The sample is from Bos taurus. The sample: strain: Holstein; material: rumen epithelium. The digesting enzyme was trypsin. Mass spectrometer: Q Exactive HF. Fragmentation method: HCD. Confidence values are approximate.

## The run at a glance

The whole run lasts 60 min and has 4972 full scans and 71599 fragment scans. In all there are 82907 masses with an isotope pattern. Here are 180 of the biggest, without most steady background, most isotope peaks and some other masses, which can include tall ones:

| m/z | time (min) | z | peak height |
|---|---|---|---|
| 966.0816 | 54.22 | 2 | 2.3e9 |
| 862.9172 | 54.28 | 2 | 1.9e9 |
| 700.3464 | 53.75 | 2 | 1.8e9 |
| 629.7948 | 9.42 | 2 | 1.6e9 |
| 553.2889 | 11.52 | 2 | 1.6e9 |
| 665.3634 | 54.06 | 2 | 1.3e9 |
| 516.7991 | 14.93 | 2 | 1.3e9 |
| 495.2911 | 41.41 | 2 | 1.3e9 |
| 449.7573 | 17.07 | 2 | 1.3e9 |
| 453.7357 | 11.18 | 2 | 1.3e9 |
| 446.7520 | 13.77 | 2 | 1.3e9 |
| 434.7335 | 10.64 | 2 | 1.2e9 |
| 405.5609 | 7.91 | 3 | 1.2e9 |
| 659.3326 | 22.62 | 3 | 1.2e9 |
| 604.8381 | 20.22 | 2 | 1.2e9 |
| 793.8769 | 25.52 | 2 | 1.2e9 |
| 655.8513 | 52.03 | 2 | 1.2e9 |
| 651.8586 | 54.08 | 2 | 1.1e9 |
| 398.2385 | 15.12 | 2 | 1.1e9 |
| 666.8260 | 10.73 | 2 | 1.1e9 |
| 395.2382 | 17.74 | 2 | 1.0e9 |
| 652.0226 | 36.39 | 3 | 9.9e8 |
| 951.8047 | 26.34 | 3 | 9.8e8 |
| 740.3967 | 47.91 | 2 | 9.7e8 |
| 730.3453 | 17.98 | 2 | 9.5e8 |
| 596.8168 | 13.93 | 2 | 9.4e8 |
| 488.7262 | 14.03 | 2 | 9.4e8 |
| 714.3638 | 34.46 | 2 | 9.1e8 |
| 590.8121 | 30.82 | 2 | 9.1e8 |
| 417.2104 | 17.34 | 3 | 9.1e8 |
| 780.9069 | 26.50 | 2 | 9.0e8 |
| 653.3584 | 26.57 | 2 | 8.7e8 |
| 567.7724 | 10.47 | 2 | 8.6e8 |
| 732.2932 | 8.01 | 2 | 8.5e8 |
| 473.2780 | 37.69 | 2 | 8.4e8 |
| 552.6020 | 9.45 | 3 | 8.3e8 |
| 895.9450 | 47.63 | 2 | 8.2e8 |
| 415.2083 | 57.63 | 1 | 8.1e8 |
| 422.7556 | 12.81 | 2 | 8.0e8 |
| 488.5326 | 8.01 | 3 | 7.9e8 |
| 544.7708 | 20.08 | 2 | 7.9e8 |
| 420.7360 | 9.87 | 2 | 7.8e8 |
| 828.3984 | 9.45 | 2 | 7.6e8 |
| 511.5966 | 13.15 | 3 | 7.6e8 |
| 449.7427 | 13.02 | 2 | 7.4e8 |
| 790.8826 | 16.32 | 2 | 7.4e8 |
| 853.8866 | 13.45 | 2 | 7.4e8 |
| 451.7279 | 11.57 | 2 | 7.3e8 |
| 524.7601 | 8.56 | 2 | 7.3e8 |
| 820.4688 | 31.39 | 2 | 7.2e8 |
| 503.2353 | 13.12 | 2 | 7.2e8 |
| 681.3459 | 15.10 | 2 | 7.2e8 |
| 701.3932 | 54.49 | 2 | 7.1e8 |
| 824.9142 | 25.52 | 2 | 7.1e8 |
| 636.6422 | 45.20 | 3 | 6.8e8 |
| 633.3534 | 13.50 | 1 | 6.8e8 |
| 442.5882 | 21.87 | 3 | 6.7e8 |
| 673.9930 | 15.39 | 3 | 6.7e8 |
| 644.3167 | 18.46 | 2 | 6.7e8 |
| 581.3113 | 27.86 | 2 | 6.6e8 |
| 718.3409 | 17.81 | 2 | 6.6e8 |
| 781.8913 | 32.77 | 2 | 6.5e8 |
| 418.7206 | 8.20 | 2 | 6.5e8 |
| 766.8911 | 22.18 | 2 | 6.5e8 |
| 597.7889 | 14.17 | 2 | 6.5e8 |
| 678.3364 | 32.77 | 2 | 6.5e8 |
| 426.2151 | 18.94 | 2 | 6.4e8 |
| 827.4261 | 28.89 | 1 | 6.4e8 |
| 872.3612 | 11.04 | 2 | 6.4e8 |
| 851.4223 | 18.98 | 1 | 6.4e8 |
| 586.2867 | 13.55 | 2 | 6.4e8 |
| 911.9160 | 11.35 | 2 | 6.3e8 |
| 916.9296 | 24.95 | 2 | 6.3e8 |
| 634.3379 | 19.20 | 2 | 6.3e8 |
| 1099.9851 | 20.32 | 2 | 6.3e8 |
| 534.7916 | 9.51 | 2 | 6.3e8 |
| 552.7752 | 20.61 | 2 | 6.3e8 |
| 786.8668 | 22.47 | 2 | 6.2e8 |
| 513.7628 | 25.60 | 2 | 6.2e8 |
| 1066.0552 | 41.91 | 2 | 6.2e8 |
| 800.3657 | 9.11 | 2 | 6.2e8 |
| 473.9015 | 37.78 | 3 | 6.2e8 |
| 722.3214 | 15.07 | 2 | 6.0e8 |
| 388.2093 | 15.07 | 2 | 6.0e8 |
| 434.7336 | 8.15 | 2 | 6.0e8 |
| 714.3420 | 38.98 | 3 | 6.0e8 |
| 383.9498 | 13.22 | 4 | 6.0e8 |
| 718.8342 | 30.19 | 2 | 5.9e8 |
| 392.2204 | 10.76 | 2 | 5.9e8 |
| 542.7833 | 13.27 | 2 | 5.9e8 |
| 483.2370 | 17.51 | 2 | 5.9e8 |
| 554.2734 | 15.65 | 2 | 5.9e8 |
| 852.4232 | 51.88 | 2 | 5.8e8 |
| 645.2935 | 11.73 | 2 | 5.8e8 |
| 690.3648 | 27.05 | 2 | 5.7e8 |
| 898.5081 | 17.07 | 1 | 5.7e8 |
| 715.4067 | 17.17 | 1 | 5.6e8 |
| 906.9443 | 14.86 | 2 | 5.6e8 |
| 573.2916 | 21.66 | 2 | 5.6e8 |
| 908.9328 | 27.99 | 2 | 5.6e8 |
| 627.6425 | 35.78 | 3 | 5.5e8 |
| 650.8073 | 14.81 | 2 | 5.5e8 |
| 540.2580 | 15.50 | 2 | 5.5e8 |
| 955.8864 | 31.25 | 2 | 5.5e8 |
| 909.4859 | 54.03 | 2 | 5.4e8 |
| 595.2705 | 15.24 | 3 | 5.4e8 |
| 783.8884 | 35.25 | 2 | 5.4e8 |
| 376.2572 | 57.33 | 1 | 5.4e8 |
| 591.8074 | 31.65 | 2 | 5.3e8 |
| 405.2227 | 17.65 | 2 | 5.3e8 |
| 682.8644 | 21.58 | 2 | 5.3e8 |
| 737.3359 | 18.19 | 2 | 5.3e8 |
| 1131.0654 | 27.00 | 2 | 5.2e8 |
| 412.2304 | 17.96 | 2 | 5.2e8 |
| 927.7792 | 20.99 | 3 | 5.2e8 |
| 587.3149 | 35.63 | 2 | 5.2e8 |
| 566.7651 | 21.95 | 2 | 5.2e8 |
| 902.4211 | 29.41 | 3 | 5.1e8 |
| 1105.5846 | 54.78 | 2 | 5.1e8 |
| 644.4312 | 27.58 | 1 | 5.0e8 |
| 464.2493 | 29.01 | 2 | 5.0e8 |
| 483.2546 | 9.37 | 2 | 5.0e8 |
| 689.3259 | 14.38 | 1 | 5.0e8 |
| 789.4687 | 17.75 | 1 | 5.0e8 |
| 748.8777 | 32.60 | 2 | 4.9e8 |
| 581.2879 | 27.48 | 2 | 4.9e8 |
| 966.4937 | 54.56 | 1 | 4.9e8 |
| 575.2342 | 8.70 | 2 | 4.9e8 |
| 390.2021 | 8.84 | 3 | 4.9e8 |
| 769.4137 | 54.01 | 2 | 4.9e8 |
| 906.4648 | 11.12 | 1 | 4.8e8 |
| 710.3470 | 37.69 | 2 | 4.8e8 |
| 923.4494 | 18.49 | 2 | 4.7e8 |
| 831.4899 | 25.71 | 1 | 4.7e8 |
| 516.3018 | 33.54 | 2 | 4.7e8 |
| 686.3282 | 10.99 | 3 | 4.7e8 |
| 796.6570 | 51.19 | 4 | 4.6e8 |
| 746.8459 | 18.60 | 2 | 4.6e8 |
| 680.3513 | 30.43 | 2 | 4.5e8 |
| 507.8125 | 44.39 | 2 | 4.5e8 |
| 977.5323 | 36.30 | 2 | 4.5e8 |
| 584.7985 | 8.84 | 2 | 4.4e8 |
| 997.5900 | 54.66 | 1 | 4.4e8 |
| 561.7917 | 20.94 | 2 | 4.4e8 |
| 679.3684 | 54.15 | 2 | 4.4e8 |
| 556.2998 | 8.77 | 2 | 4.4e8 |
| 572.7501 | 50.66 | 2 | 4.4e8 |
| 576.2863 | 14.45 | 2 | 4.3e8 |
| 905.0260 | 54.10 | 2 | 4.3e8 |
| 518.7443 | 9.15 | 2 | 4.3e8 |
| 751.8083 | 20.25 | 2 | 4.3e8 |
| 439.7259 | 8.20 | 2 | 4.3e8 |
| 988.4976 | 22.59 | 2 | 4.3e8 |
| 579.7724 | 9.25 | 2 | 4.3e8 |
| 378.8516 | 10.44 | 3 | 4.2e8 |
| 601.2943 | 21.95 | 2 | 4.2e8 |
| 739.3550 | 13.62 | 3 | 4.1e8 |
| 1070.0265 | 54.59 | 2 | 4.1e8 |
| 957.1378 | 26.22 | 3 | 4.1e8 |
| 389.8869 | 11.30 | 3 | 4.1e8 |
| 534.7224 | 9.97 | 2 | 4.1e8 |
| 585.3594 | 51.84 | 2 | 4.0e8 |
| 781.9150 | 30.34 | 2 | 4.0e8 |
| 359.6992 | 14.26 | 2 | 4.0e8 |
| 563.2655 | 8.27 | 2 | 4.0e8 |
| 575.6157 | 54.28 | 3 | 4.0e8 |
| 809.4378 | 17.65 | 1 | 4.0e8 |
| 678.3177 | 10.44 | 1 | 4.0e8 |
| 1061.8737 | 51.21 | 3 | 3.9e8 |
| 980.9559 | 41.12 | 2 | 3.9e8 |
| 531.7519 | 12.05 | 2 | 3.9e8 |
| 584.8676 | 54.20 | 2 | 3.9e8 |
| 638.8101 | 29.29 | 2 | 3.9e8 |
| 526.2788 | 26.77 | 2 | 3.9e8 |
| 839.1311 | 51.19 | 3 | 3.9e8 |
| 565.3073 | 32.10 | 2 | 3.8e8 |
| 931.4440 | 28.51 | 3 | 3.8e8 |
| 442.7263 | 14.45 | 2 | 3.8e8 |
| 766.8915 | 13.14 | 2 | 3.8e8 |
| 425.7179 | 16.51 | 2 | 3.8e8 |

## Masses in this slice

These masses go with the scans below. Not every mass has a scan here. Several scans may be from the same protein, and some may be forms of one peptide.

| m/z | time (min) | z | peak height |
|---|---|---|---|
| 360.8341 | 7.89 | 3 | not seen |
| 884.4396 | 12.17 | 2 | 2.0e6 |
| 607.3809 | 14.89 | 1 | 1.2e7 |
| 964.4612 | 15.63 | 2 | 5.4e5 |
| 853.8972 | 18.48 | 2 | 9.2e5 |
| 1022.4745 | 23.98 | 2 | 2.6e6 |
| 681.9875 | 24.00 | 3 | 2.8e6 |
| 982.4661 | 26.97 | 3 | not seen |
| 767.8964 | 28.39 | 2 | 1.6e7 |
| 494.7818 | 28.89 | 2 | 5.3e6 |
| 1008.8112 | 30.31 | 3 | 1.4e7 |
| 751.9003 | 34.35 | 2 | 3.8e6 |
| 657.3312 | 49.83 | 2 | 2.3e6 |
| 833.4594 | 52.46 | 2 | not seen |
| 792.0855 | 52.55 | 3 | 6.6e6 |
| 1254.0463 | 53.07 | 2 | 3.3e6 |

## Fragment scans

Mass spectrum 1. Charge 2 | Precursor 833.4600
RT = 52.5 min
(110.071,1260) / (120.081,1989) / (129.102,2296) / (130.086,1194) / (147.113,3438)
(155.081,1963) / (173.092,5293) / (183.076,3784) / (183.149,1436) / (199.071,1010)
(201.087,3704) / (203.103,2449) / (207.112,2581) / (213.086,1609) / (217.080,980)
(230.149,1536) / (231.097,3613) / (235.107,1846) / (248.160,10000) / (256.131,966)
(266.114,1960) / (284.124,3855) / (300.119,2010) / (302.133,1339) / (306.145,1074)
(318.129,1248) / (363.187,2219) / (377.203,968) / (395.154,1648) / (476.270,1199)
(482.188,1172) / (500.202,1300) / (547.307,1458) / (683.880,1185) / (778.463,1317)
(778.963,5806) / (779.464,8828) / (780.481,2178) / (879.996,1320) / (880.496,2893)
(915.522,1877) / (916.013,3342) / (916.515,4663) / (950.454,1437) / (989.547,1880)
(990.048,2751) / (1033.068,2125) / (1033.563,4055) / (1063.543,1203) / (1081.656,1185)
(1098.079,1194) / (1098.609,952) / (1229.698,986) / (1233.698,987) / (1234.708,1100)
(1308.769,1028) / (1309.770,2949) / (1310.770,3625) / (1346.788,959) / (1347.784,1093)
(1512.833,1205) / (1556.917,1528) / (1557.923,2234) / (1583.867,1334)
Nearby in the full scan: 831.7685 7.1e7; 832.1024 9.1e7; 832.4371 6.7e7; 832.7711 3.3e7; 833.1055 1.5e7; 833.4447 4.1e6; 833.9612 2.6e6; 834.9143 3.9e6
Putative peptide: GELHDDIAVILLTEK
Est. probability: 80%
Close rivals: GELHDDIAVILLETK (5%)
Two adjacent residues could be the other way round.
Protein: Transmembrane protease serine (TMPRSS11BNL, A0A3Q1MRJ0), if the peptide is right
Labelled peaks for the first candidate: y1 = 147.113, y1-18 = 129.102, b9 = 950.454, Imm-H = 110.071, b10 = 1063.543, y1-17 = 130.086, y12(2+) = 683.880, y11 = 1229.698, y3 = 377.203

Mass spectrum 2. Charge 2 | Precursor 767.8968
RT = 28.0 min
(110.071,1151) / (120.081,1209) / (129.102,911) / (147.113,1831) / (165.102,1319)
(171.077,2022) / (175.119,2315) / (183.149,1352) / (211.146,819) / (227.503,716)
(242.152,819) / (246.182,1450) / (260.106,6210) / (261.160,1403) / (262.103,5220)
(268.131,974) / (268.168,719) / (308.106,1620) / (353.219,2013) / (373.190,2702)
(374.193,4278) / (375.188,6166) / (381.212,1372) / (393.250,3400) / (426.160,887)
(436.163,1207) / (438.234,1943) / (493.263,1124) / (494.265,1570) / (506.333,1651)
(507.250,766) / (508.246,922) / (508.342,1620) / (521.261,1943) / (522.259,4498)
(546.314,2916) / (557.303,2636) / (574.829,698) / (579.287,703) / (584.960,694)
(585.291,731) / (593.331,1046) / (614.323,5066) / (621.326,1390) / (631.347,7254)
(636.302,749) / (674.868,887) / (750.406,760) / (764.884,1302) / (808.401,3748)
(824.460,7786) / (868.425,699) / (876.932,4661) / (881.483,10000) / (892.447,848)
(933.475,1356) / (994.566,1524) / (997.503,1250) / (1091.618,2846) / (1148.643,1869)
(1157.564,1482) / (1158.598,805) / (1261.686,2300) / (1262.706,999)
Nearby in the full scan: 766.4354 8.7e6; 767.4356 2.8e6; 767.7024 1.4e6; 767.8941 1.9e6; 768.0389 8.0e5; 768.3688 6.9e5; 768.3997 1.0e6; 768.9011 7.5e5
Putative peptide: EGSP[+15.9949]GPLGPIGP[+15.9949]P[+15.9949]GVR
Est. probability: 75%
Close rivals: something else (25%)
Protein: Collagen type V alpha 2 chain (COL5A2, F1N2Y2), if the peptide is right
Labelled peaks: y9 = 881.483, y8 = 824.460, y13(2+) = 631.347, y6 = 614.323, y11(2+) = 546.314, y11 = 1091.618, y5 = 557.303, y1 = 175.119, y13 = 1261.686, int. P[+15.9949]GPLG = 438.234, y12 = 1148.643, y10 = 994.566, int. P[+15.9949]GPL = 381.212, int. P[+15.9949]GP = 268.131, b5-18 = 426.160, y14(2+) = 674.868, b7-18 = 636.302, y12(2+) = 574.829

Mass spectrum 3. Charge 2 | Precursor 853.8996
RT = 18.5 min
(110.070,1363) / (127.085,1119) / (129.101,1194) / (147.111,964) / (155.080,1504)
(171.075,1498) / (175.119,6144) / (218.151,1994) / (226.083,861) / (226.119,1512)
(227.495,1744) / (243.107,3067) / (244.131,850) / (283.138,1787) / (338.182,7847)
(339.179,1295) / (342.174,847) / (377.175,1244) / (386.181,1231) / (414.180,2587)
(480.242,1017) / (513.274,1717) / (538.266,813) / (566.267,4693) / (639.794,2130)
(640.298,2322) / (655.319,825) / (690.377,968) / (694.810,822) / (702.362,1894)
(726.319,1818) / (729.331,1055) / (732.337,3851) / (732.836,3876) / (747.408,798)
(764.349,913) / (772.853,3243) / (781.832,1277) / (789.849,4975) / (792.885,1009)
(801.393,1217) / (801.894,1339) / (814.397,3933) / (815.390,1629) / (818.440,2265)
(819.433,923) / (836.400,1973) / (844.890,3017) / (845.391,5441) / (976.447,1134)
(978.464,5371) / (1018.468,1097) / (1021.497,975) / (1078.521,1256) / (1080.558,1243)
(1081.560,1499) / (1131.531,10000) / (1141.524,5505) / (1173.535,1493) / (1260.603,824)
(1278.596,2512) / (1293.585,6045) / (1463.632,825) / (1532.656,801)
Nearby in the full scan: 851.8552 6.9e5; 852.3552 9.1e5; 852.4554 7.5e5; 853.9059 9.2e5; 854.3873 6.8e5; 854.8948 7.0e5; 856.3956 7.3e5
Putative peptide: KN[+0.9840]GQHYC[+57.0215]GASLISDR
Est. probability: 98%
Close rivals: -
Protein: Transmembrane protease serine (TMPRSS11BNL, A0A3Q1MRJ0)
Labelled peaks: y1 = 175.119, y10 = 1141.524, parent-17(2+) = 845.391, y9 = 978.464, y14(2+) = 789.849, b5 = 566.267, y13(2+) isotope = 732.836, y13(2+) = 732.337, parent-18(2+) = 844.890, y11 = 1278.596, y11(2+) isotope = 640.298, y8 = 818.440, y11(2+) = 639.794, b3-18 = 283.138, b2-18 = 226.119, Imm-H = 110.070, y3 = 377.175, b6 = 729.331, y6 = 690.377, b2 = 244.131, y12-18(2+) = 694.810, b14 = 1532.656

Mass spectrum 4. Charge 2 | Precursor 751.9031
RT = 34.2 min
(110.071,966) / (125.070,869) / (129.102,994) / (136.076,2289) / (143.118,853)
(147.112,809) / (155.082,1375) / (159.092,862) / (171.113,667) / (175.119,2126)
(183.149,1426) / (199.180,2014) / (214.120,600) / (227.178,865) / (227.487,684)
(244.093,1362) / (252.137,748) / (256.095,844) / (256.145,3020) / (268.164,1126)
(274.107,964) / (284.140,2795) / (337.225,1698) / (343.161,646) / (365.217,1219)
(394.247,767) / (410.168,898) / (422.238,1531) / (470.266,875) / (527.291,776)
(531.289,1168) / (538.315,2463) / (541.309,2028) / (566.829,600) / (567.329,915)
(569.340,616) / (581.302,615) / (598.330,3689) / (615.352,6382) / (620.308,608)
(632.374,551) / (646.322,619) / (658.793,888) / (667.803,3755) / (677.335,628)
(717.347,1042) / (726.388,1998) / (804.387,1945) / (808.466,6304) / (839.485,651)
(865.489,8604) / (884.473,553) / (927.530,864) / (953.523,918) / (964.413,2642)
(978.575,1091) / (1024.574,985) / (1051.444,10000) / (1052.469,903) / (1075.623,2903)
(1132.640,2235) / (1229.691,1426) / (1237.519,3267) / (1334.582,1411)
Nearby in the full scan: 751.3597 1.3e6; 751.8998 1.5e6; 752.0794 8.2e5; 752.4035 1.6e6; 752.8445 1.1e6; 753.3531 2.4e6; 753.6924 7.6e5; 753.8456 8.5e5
Putative peptide: EGSPGPLGPIGPP[+15.9949]GVR
Est. probability: 65%
Close rivals: something else (35%)
Protein: Collagen type V alpha 2 chain (COL5A2, F1N2Y2), if the peptide is right
Labelled peaks: y9 = 865.489, y13(2+) = 615.352, y8 = 808.466, y6 = 598.330, y11 = 1075.623, y11(2+) = 538.315, y12 = 1132.640, y1 = 175.119, y5 = 541.309, int. PGPLG = 422.238, y13 = 1229.691, int. PGPL = 365.217, int. GPL = 268.164, y10 = 978.575, b5-18 = 410.168, b3-18 = 256.095, y6-17 = 581.302, b7-18 = 620.308, y12(2+) = 566.829

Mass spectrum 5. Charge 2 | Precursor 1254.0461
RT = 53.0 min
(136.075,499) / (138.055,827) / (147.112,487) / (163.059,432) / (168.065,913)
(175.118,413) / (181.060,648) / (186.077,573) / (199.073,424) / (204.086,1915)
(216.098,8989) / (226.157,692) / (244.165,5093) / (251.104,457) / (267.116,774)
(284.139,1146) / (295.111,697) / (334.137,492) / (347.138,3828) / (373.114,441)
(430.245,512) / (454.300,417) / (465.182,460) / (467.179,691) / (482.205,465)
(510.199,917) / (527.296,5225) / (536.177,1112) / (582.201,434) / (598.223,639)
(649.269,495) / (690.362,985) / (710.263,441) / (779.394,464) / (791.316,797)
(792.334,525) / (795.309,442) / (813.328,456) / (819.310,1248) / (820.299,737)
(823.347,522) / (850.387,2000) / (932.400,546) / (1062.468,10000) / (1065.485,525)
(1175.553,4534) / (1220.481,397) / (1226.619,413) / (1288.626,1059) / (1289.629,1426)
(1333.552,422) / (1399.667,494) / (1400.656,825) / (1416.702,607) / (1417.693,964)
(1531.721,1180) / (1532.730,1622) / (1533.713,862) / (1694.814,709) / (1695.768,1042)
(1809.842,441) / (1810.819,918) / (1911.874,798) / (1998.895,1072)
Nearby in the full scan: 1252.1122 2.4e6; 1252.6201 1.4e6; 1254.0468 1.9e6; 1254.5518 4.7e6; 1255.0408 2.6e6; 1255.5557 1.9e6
Putative peptide: SQMYSTDYDQILPDC[+57.0215]YPWPK
Est. probability: 99%
Close rivals: -
Protein: Malic enzyme (ME1, A0A3Q1MWC7)
Labelled peaks: y8 = 1062.468, b2 = 216.098, y4 = 527.296, y2 = 244.165, y9 = 1175.553, b3 = 347.138, y6 = 850.387, y12 isotope = 1532.730, y10 isotope = 1289.629, int. PDC[+57.0215]YPW = 819.310, y12 = 1531.721, int. PW = 284.139, int. PDC[+57.0215]Y = 536.177, y10 = 1288.626, y5 = 690.362, b4 = 510.199, int. MY-28 = 267.116, int. MY = 295.111, y2-18 = 226.157, int. YSTD = 467.179, y11 = 1416.702, y3 = 430.245, Imm-Y = 136.075, y11-17 = 1399.667, y1 = 147.112, a4 = 482.205, int. YS = 251.104, b7-18 = 795.309, int. PDC[+57.0215] = 373.114, y14 = 1809.842, b2-17 = 199.073

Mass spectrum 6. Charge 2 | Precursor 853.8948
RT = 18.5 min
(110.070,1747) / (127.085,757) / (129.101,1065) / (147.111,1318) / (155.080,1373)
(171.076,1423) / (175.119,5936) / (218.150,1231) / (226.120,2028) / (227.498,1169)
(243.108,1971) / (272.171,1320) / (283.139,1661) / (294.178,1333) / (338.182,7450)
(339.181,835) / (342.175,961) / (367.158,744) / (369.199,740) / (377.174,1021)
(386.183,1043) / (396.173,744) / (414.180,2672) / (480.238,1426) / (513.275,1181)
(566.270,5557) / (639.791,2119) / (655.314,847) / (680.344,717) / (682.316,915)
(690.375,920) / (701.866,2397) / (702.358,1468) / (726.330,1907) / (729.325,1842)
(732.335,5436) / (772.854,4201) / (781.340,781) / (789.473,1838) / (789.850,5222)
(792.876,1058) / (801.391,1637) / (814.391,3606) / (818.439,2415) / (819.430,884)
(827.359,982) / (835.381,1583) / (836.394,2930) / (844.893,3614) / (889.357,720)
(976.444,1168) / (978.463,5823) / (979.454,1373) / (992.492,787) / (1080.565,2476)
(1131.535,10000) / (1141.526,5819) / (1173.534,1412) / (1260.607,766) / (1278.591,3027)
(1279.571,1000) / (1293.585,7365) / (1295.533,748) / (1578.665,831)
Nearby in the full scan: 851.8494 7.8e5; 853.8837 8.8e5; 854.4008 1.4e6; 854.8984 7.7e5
Same precursor as scan 3 and at about the same time. Recurring here: that scan's y6, y8, y9, y10, y11, y11(2+), y13(2+) and y14(2+).
Putative peptide: KN[+0.9840]GQHYC[+57.0215]GASLISDR
Est. probability: 99%
Close rivals: -
Protein: Transmembrane protease serine (TMPRSS11BNL, A0A3Q1MRJ0)
Labelled peaks: y1 = 175.119, y9 = 978.463, y10 = 1141.526, b5 = 566.270, y13(2+) = 732.335, y14(2+) = 789.850, parent-18(2+) = 844.893, y11 = 1278.591, y8 = 818.439, y11(2+) = 639.791, b2-18 = 226.120, b6 = 729.325, Imm-H = 110.070, b3-18 = 283.139, y3 = 377.174, y6 = 690.375, y14-17(2+) = 781.340, b7 = 889.357

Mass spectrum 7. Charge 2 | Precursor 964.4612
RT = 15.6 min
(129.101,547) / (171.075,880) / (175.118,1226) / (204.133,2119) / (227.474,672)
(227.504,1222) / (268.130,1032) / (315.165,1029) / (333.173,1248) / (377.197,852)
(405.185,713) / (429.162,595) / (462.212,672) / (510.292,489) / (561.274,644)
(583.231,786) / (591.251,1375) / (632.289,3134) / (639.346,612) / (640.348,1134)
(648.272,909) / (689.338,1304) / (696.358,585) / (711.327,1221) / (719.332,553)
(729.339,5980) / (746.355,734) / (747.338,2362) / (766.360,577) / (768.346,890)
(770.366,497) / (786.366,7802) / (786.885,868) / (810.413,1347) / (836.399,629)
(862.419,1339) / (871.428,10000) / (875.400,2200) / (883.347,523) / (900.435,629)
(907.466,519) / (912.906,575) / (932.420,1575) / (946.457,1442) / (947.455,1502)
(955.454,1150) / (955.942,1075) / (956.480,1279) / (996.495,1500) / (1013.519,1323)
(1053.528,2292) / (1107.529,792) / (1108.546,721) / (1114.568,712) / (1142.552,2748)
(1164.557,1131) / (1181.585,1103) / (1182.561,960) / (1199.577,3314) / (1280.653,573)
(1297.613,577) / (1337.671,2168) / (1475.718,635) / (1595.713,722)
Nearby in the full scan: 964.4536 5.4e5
Putative peptide: GEP[+15.9949]GPHGVQGPIGPP[+15.9949]GEEGK
Est. probability: 70%
Close rivals: something else (30%)
Protein: Collagen type V alpha 2 chain (COL5A2, F1N2Y2), if the peptide is right
Labelled peaks: y18(2+) = 871.428, y8 = 786.366, y7 = 729.339, b13 = 1199.577, y6 = 632.289, b12 = 1142.552, b8 = 747.338, y11 = 1053.528, b9 = 875.400, y14 = 1337.671, y2 = 204.133, b10 = 932.420, y10 = 996.495, b6 = 591.251, y18-18(2+) = 862.419, y3 = 333.173, y7-18 = 711.327, parent-18(2+) = 955.454, y12-17 = 1164.557, y12 = 1181.585, parent-17(2+) = 955.942, int. P[+15.9949]GP = 268.130, y3-18 = 315.165, b13-17 = 1182.561, b7 = 648.272, y8-18 = 768.346, int. P[+15.9949]G = 171.075, int. PP[+15.9949]GEEG = 583.231, int. P[+15.9949]GPH = 405.185, a12 = 1114.568, y4 = 462.212, int. P[+15.9949]GPHGV = 561.274, int. P[+15.9949]GEE = 429.162, y13 = 1280.653, y1-18 = 129.101

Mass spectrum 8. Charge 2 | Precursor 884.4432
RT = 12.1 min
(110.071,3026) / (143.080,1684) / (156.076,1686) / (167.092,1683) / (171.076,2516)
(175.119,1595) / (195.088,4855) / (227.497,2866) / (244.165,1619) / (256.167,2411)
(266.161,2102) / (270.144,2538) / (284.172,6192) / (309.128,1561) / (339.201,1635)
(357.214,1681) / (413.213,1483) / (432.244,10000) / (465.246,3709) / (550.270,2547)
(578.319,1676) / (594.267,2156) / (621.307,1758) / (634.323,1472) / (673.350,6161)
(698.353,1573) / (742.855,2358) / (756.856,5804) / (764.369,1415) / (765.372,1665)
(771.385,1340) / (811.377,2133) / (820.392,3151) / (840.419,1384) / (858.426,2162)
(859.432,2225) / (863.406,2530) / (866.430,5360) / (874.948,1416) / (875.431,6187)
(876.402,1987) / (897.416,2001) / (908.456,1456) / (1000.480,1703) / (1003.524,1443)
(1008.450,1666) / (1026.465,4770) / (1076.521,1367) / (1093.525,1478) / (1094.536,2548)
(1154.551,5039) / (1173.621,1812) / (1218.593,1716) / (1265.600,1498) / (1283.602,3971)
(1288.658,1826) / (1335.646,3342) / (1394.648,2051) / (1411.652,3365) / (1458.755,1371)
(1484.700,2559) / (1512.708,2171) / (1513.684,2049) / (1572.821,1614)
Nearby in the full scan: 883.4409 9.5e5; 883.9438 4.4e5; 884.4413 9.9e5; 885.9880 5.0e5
Putative peptide: AALTQEKEEFAHEHK
Est. probability: 90%
Close rivals: -
Protein: Malic enzyme (ME1, A0A3Q1MWC7)
Labelled peaks: y2 = 284.172, parent-18(2+) = 875.431, y12(2+) = 756.856, y9 = 1154.551, y8 = 1026.465, y10 = 1283.602, y11 = 1411.652, Imm-H = 110.071, b13 = 1484.700, y4 = 550.270, b3 = 256.167, b13(2+) = 742.855, y12 = 1512.708, b14(2+) = 811.377, y2-18 = 266.161, y11-17 = 1394.648, y7 = 897.416, y5 = 621.307, b11 = 1218.593, b9 = 1000.480, b2 = 143.080, b4 = 357.214, y8-18 = 1008.450, b4-18 = 339.201, y10-18 = 1265.600, y3 = 413.213, y14-17(2+) = 840.419

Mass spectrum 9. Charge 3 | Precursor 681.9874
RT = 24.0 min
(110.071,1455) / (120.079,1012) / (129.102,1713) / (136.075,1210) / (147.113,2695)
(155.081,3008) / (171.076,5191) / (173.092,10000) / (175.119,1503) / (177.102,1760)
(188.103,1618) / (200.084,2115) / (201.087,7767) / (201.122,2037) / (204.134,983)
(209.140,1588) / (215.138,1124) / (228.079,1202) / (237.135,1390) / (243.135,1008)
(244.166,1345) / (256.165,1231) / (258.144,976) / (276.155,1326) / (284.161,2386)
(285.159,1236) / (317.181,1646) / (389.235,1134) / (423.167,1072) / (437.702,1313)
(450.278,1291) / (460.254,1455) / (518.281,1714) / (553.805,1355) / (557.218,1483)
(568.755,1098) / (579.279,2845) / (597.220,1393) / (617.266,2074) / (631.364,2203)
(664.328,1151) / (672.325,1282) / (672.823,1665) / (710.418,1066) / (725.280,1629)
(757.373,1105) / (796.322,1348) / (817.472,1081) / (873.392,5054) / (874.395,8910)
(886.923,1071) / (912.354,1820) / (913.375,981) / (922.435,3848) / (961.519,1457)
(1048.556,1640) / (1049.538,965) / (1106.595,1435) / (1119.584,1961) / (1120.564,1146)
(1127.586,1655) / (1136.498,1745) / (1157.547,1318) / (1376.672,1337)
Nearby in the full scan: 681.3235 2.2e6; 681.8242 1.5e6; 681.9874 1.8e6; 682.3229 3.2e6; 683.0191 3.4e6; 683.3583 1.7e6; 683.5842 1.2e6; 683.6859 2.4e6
Putative peptide: AEAGDSHEQASGSSVLELEK
Est. probability: 99%
Close rivals: -
Protein: Protein HP-25 homolog 1 (Q2KIX7)
Labelled peaks: a2 = 173.092, b2 = 201.087, y18(2+) = 922.435, y1 = 147.113, y5 = 631.364, y11 = 1119.584, y4 = 518.281, y1-18 = 129.102, y10 = 1048.556, y9 = 961.519, Imm-H = 110.071, y13 = 1376.672, y2 = 276.155, y3 = 389.235, y14(2+) = 757.373, y7 = 817.472, y17(2+) = 886.923, y2-18 = 258.144

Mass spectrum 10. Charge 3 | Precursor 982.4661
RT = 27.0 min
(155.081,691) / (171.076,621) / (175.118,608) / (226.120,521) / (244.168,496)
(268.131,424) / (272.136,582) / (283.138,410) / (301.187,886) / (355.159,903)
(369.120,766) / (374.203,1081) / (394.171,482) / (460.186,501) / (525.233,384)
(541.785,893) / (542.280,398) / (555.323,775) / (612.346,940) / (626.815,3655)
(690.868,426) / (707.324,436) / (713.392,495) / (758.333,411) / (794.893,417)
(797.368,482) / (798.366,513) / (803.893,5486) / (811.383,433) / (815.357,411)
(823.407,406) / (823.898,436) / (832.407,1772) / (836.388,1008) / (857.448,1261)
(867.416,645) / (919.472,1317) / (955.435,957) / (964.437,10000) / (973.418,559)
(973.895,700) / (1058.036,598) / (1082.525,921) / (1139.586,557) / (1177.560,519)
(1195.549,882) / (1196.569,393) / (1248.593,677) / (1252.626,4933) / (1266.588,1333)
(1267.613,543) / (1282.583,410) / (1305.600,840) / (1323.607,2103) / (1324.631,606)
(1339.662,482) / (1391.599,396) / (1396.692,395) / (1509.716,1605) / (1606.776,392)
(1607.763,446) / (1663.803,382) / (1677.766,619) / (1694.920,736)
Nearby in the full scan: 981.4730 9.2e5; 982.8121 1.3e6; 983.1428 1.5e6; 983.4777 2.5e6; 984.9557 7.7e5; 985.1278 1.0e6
Putative peptide: GP[+15.9949]TGSPGTSGP[+15.9949]P[+15.9949]GLAGPP[+15.9949]GSP[+15.9949]GPQGSTGPP[+15.9949]GIR
Est. probability: 35%
Close rivals: GPTGSP[+15.9949]GTSGP[+15.9949]P[+15.9949]GLAGPP[+15.9949]GSP[+15.9949]GPQGSTGP[+15.9949]PGIR (30%); something else (35%)
The doubt is over which residue is modified.
Protein: Collagen type V alpha 2 chain (COL5A2, F1N2Y2), if the peptide is right
Labelled peaks for the first candidate: y17(2+) = 803.893, y13 = 1252.626, y13(2+) = 626.815, y18(2+) = 832.407, y16 = 1509.716, y9 = 857.448, y6 = 612.346, int. PP[+15.9949]GS = 355.159, y11(2+) = 541.785, y5 = 555.323, int. PG = 155.081, b2 = 171.076, y1 = 175.118, y12 = 1139.586, int. PQ = 226.120, y7 = 713.392, y14 = 1339.662, y18-17(2+) = 823.898, int. GPP[+15.9949] = 268.131, y17-18(2+) = 794.893, b10 = 815.357, b9 = 758.333, int. GPQ = 283.138, b15 = 1282.583, y18-18(2+) = 823.407, y15 = 1396.692, y17 = 1606.776, int. PP[+15.9949]GSP[+15.9949]G = 525.233, y18 = 1663.803

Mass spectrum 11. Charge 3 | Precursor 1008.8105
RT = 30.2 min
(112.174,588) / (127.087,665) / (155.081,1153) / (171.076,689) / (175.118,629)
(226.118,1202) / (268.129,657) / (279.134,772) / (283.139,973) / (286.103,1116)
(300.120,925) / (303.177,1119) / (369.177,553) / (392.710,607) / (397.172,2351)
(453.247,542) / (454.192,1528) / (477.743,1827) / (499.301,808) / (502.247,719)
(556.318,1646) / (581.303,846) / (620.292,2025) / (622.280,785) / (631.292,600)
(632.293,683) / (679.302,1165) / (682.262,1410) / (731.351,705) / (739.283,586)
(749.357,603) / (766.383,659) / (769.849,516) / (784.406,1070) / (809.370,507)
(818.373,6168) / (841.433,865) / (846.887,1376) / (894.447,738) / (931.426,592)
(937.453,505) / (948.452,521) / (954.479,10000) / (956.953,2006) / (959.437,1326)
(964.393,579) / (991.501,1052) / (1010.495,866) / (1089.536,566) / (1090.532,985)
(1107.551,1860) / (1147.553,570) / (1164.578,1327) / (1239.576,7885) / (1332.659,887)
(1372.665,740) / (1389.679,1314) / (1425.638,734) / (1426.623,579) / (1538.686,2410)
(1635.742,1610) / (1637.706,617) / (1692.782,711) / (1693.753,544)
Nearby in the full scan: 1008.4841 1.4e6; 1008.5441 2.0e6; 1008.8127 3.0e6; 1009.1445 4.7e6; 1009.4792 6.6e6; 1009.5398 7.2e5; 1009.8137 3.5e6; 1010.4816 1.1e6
Putative peptide: GPQGLQGQQGGVGPAGPP[+15.9949]GEP[+15.9949]GDP[+15.9949]GPMGPVGAR
Est. probability: 75%
Close rivals: something else (25%)
Protein: Collagen type V alpha 2 chain (COL5A2, F1N2Y2), if the peptide is right
Labelled peaks: y10 = 954.479, y13 = 1239.576, y17(2+) = 818.373, y16 = 1538.686, int. PP[+15.9949]GE = 397.172, y13(2+) = 620.292, b12 = 1107.551, y10(2+) = 477.743, y6 = 556.318, y17 = 1635.742, y18(2+) = 846.887, b13 = 1164.578, y21(2+) = 959.437, b16 = 1389.679, int. PQ = 226.118, b2 = 155.081, y3 = 303.177, int. P[+15.9949]GD = 286.103, y8 = 784.406, b12-17 = 1090.532, b3 = 283.139, int. P[+15.9949]GE = 300.120, b15 = 1332.659, y9 = 841.433, b6 = 581.303, y5 = 499.301, b16-17 = 1372.665, b9 = 894.447, y15 = 1425.638, int. P[+15.9949]G = 171.076, a2 = 127.087, b8 = 766.383, int. GPP[+15.9949] = 268.129, y1 = 175.118, y8(2+) = 392.710, b8-17 = 749.357, b13-17 = 1147.553, b12-18 = 1089.536, b5 = 453.247, y16(2+) = 769.849, y17-18(2+) = 809.370, y10-17 = 937.453

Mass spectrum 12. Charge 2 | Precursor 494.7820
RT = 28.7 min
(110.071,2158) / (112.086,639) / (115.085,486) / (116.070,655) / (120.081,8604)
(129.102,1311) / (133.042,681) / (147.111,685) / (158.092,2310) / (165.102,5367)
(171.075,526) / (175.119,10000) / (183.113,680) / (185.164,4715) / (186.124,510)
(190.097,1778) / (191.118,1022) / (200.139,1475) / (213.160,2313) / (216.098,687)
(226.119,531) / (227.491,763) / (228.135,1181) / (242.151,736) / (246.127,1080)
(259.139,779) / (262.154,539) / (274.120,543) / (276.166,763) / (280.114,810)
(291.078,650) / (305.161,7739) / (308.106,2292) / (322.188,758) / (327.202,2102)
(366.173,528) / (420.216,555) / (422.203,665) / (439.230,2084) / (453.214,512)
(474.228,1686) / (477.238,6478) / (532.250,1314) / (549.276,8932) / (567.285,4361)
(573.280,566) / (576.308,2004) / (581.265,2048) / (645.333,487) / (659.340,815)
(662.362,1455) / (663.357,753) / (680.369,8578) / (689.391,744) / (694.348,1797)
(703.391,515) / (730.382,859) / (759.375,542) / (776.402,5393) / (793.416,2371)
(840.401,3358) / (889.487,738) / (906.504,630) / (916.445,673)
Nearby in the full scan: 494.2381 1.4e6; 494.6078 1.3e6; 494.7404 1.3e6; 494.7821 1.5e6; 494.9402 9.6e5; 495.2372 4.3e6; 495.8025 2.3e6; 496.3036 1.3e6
Putative peptide: VLNIPYNR
Est. probability: 99%
Close rivals: -
Protein: Transmembrane protease serine (TMPRSS11BNL, A0A3Q1MRJ0)
Labelled peaks: y1 = 175.119, y4 = 549.276, y6 = 776.402, a2 = 185.164, b2 = 213.160, y1-17 = 158.092, b3 = 327.202, y5 = 662.362, y4-17 = 532.250, y7 = 889.487, Imm-R-17 = 112.086, y6-17 = 759.375, y5-17 = 645.333
Likely also present: SQIHDIVLVGGSTR (3+), giving b2 = 216.098, y2 = 276.166, y4 = 420.216, y5 = 477.238, y6 = 576.308, b5 = 581.265, y7 = 689.391, b6 = 694.348, b7 = 793.416, b8 = 906.504

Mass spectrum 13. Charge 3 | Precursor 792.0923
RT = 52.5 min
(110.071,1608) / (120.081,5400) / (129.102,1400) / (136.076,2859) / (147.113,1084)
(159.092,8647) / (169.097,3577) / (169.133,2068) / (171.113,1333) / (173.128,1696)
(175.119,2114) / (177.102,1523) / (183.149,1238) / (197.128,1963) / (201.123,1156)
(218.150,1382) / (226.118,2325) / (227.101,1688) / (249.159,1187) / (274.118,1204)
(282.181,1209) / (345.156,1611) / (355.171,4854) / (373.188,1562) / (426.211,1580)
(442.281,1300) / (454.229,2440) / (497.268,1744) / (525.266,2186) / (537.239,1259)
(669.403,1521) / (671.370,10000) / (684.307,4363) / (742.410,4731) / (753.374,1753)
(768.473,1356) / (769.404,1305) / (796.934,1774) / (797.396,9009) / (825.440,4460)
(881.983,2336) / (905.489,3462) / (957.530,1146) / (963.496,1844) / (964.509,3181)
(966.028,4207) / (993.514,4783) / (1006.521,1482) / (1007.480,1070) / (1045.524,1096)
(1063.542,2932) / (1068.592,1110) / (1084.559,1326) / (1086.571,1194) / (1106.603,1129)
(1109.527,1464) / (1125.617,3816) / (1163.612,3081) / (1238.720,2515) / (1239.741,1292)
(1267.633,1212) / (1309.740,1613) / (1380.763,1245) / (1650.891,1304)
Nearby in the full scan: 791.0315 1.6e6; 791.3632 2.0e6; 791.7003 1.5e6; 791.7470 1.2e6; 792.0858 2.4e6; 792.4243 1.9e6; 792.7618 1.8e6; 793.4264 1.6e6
Putative peptide: VSWAPALGPDAALGYHVQVGPLR
Est. probability: 99%
Close rivals: -
Protein: von Willebrand factor A domain-containing protein 1 (VWA1, A6QLN9)
Labelled peaks: Imm-W = 159.092, y16(2+) = 825.440, y19(2+) = 966.028, y10 = 1125.617, b2-18 = 169.097, Imm-Y = 136.076, y17(2+) = 881.983, int. PDAALG = 525.266, y1 = 175.119, y15(2+) = 796.934, y12 = 1309.740, int. SWA = 345.156, Imm-H = 110.071, b4-18 = 426.211, b3 = 373.188, y6 = 669.403, y7 = 768.473, y4 = 442.281, y13 = 1380.763, int. PAL = 282.181, y9 = 1068.592
Likely also present: LNDGHFIPVLGFGTYAPQEVAK (3+), giving y1 = 147.113, y2 = 218.150, b5 = 537.239, y6 = 671.370, b6 = 684.307, y7 = 742.410, b7 = 797.396, b9 = 993.514, y9 = 1006.521, y10 = 1063.542, b10 = 1106.603, y12 = 1267.633

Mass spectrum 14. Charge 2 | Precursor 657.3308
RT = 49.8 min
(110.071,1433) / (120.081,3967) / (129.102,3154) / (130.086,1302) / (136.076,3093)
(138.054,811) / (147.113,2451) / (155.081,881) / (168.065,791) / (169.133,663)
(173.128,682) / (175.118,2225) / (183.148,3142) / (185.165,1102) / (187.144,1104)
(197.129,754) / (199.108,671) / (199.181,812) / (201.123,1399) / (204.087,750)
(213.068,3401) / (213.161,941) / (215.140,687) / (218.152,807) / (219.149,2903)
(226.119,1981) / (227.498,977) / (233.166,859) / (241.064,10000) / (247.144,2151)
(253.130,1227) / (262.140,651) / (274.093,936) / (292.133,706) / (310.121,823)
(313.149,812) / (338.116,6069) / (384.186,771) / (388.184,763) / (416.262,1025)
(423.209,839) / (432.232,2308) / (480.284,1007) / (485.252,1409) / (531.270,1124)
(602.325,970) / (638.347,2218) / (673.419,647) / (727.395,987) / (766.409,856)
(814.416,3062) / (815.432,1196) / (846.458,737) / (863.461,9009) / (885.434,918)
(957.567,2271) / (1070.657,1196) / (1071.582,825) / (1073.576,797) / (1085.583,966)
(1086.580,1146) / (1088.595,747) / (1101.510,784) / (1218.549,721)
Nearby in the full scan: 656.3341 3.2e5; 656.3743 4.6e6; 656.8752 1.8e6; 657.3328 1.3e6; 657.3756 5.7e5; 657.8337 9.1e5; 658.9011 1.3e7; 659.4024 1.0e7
Putative peptide: C[+39.9949]PPLPQSAFSVK
Est. probability: 75%
Close rivals: something else (25%)
Protein: Protein HP-25 homolog 1 (Q2KIX7), if the peptide is right
Labelled peaks: b2 = 241.064, y8 = 863.461, b3 = 338.116, Imm-F = 120.081, a2 = 213.068, y1-18 = 129.102, y1 = 147.113, y8(2+) = 432.232, y6 = 638.347, int. PQ = 226.119, y1-17 = 130.086, y4 = 480.284, y7 = 766.409, a3 = 310.121, int. PQS = 313.149, int. PQSA = 384.186

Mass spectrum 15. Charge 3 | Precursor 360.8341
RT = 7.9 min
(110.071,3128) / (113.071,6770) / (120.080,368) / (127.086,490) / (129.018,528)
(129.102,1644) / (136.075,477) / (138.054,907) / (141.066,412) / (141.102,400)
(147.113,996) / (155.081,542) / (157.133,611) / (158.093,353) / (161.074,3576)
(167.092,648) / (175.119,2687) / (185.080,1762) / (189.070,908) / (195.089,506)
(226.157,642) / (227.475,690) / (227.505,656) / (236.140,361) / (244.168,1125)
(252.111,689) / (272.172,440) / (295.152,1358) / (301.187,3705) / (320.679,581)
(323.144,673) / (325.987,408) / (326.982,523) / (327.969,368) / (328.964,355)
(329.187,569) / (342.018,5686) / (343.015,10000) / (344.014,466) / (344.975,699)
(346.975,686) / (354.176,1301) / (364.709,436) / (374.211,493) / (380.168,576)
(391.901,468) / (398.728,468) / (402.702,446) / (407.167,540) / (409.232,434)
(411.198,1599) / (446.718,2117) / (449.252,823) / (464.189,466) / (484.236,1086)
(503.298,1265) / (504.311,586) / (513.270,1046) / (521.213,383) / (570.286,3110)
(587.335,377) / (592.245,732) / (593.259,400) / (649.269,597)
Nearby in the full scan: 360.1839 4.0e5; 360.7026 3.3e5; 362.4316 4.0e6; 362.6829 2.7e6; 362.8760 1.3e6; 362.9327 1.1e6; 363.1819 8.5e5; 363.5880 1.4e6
Putative peptide: GMAGGHGPDGPK
Est. probability: 99%
Close rivals: -
Protein: Collagen type V alpha 2 chain (COL5A2, F1N2Y2)
Labelled peaks: y3 = 301.187, a2 = 161.074, Imm-H = 110.071, y6 = 570.286, y10(2+) = 446.718, y1-18 = 129.102, y9(2+) = 411.198, y7(2+) = 354.176, y2 = 244.168, y5 = 513.270, y1 = 147.113, b2 = 189.070, int. GGH = 252.111, int. AGGH = 323.144, y2-18 = 226.157, int. HGPD = 407.167

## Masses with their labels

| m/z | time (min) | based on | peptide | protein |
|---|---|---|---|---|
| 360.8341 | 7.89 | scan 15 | GMAGGHGPDGPK | COL5A2 |
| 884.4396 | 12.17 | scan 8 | AALTQEKEEFAHEHK | ME1 |
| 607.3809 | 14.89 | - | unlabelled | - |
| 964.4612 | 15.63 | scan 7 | GEP[+15.9949]GPHGVQGPIGPP[+15.9949]GEEGK (uncertain) | COL5A2, if the peptide is right |
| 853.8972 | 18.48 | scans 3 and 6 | KN[+0.9840]GQHYC[+57.0215]GASLISDR | TMPRSS11BNL |
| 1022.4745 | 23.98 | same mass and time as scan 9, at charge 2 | AEAGDSHEQASGSSVLELEK | Protein HP-25 homolog 1 (Q2KIX7) |
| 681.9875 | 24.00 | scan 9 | AEAGDSHEQASGSSVLELEK | Protein HP-25 homolog 1 (Q2KIX7) |
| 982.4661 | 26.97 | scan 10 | GP[+15.9949]TGSPGTSGP[+15.9949]P[+15.9949]GLAGPP[+15.9949]GSP[+15.9949]GPQGSTGPP[+15.9949]GIR (only a guess) | COL5A2, if the peptide is right |
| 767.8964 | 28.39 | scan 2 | EGSP[+15.9949]GPLGPIGP[+15.9949]P[+15.9949]GVR (uncertain) | COL5A2, if the peptide is right |
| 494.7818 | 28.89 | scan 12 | VLNIPYNR | TMPRSS11BNL |
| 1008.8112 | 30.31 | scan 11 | GPQGLQGQQGGVGPAGPP[+15.9949]GEP[+15.9949]GDP[+15.9949]GPMGPVGAR (uncertain) | COL5A2, if the peptide is right |
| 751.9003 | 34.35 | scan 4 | EGSPGPLGPIGPP[+15.9949]GVR (uncertain) | COL5A2, if the peptide is right |
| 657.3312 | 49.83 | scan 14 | C[+39.9949]PPLPQSAFSVK (uncertain) | Protein HP-25 homolog 1 (Q2KIX7), if the peptide is right |
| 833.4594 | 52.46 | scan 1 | GELHDDIAVILLTEK (uncertain) | TMPRSS11BNL, if the peptide is right |
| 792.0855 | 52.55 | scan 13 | VSWAPALGPDAALGYHVQVGPLR | VWA1 |
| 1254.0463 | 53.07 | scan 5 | SQMYSTDYDQILPDC[+57.0215]YPWPK | ME1 |

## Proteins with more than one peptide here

- Scans 3, 6 and 12: 2 peptides of Transmembrane protease serine (TMPRSS11BNL, A0A3Q1MRJ0). These scans cover residues 54-61 and 204-218 of its 416 residues. Scan 1 may belong here too.
- Scans 5 and 8: 2 peptides of Malic enzyme (ME1, A0A3Q1MWC7). These scans cover residues 342-356 and 539-558 of its 568 residues.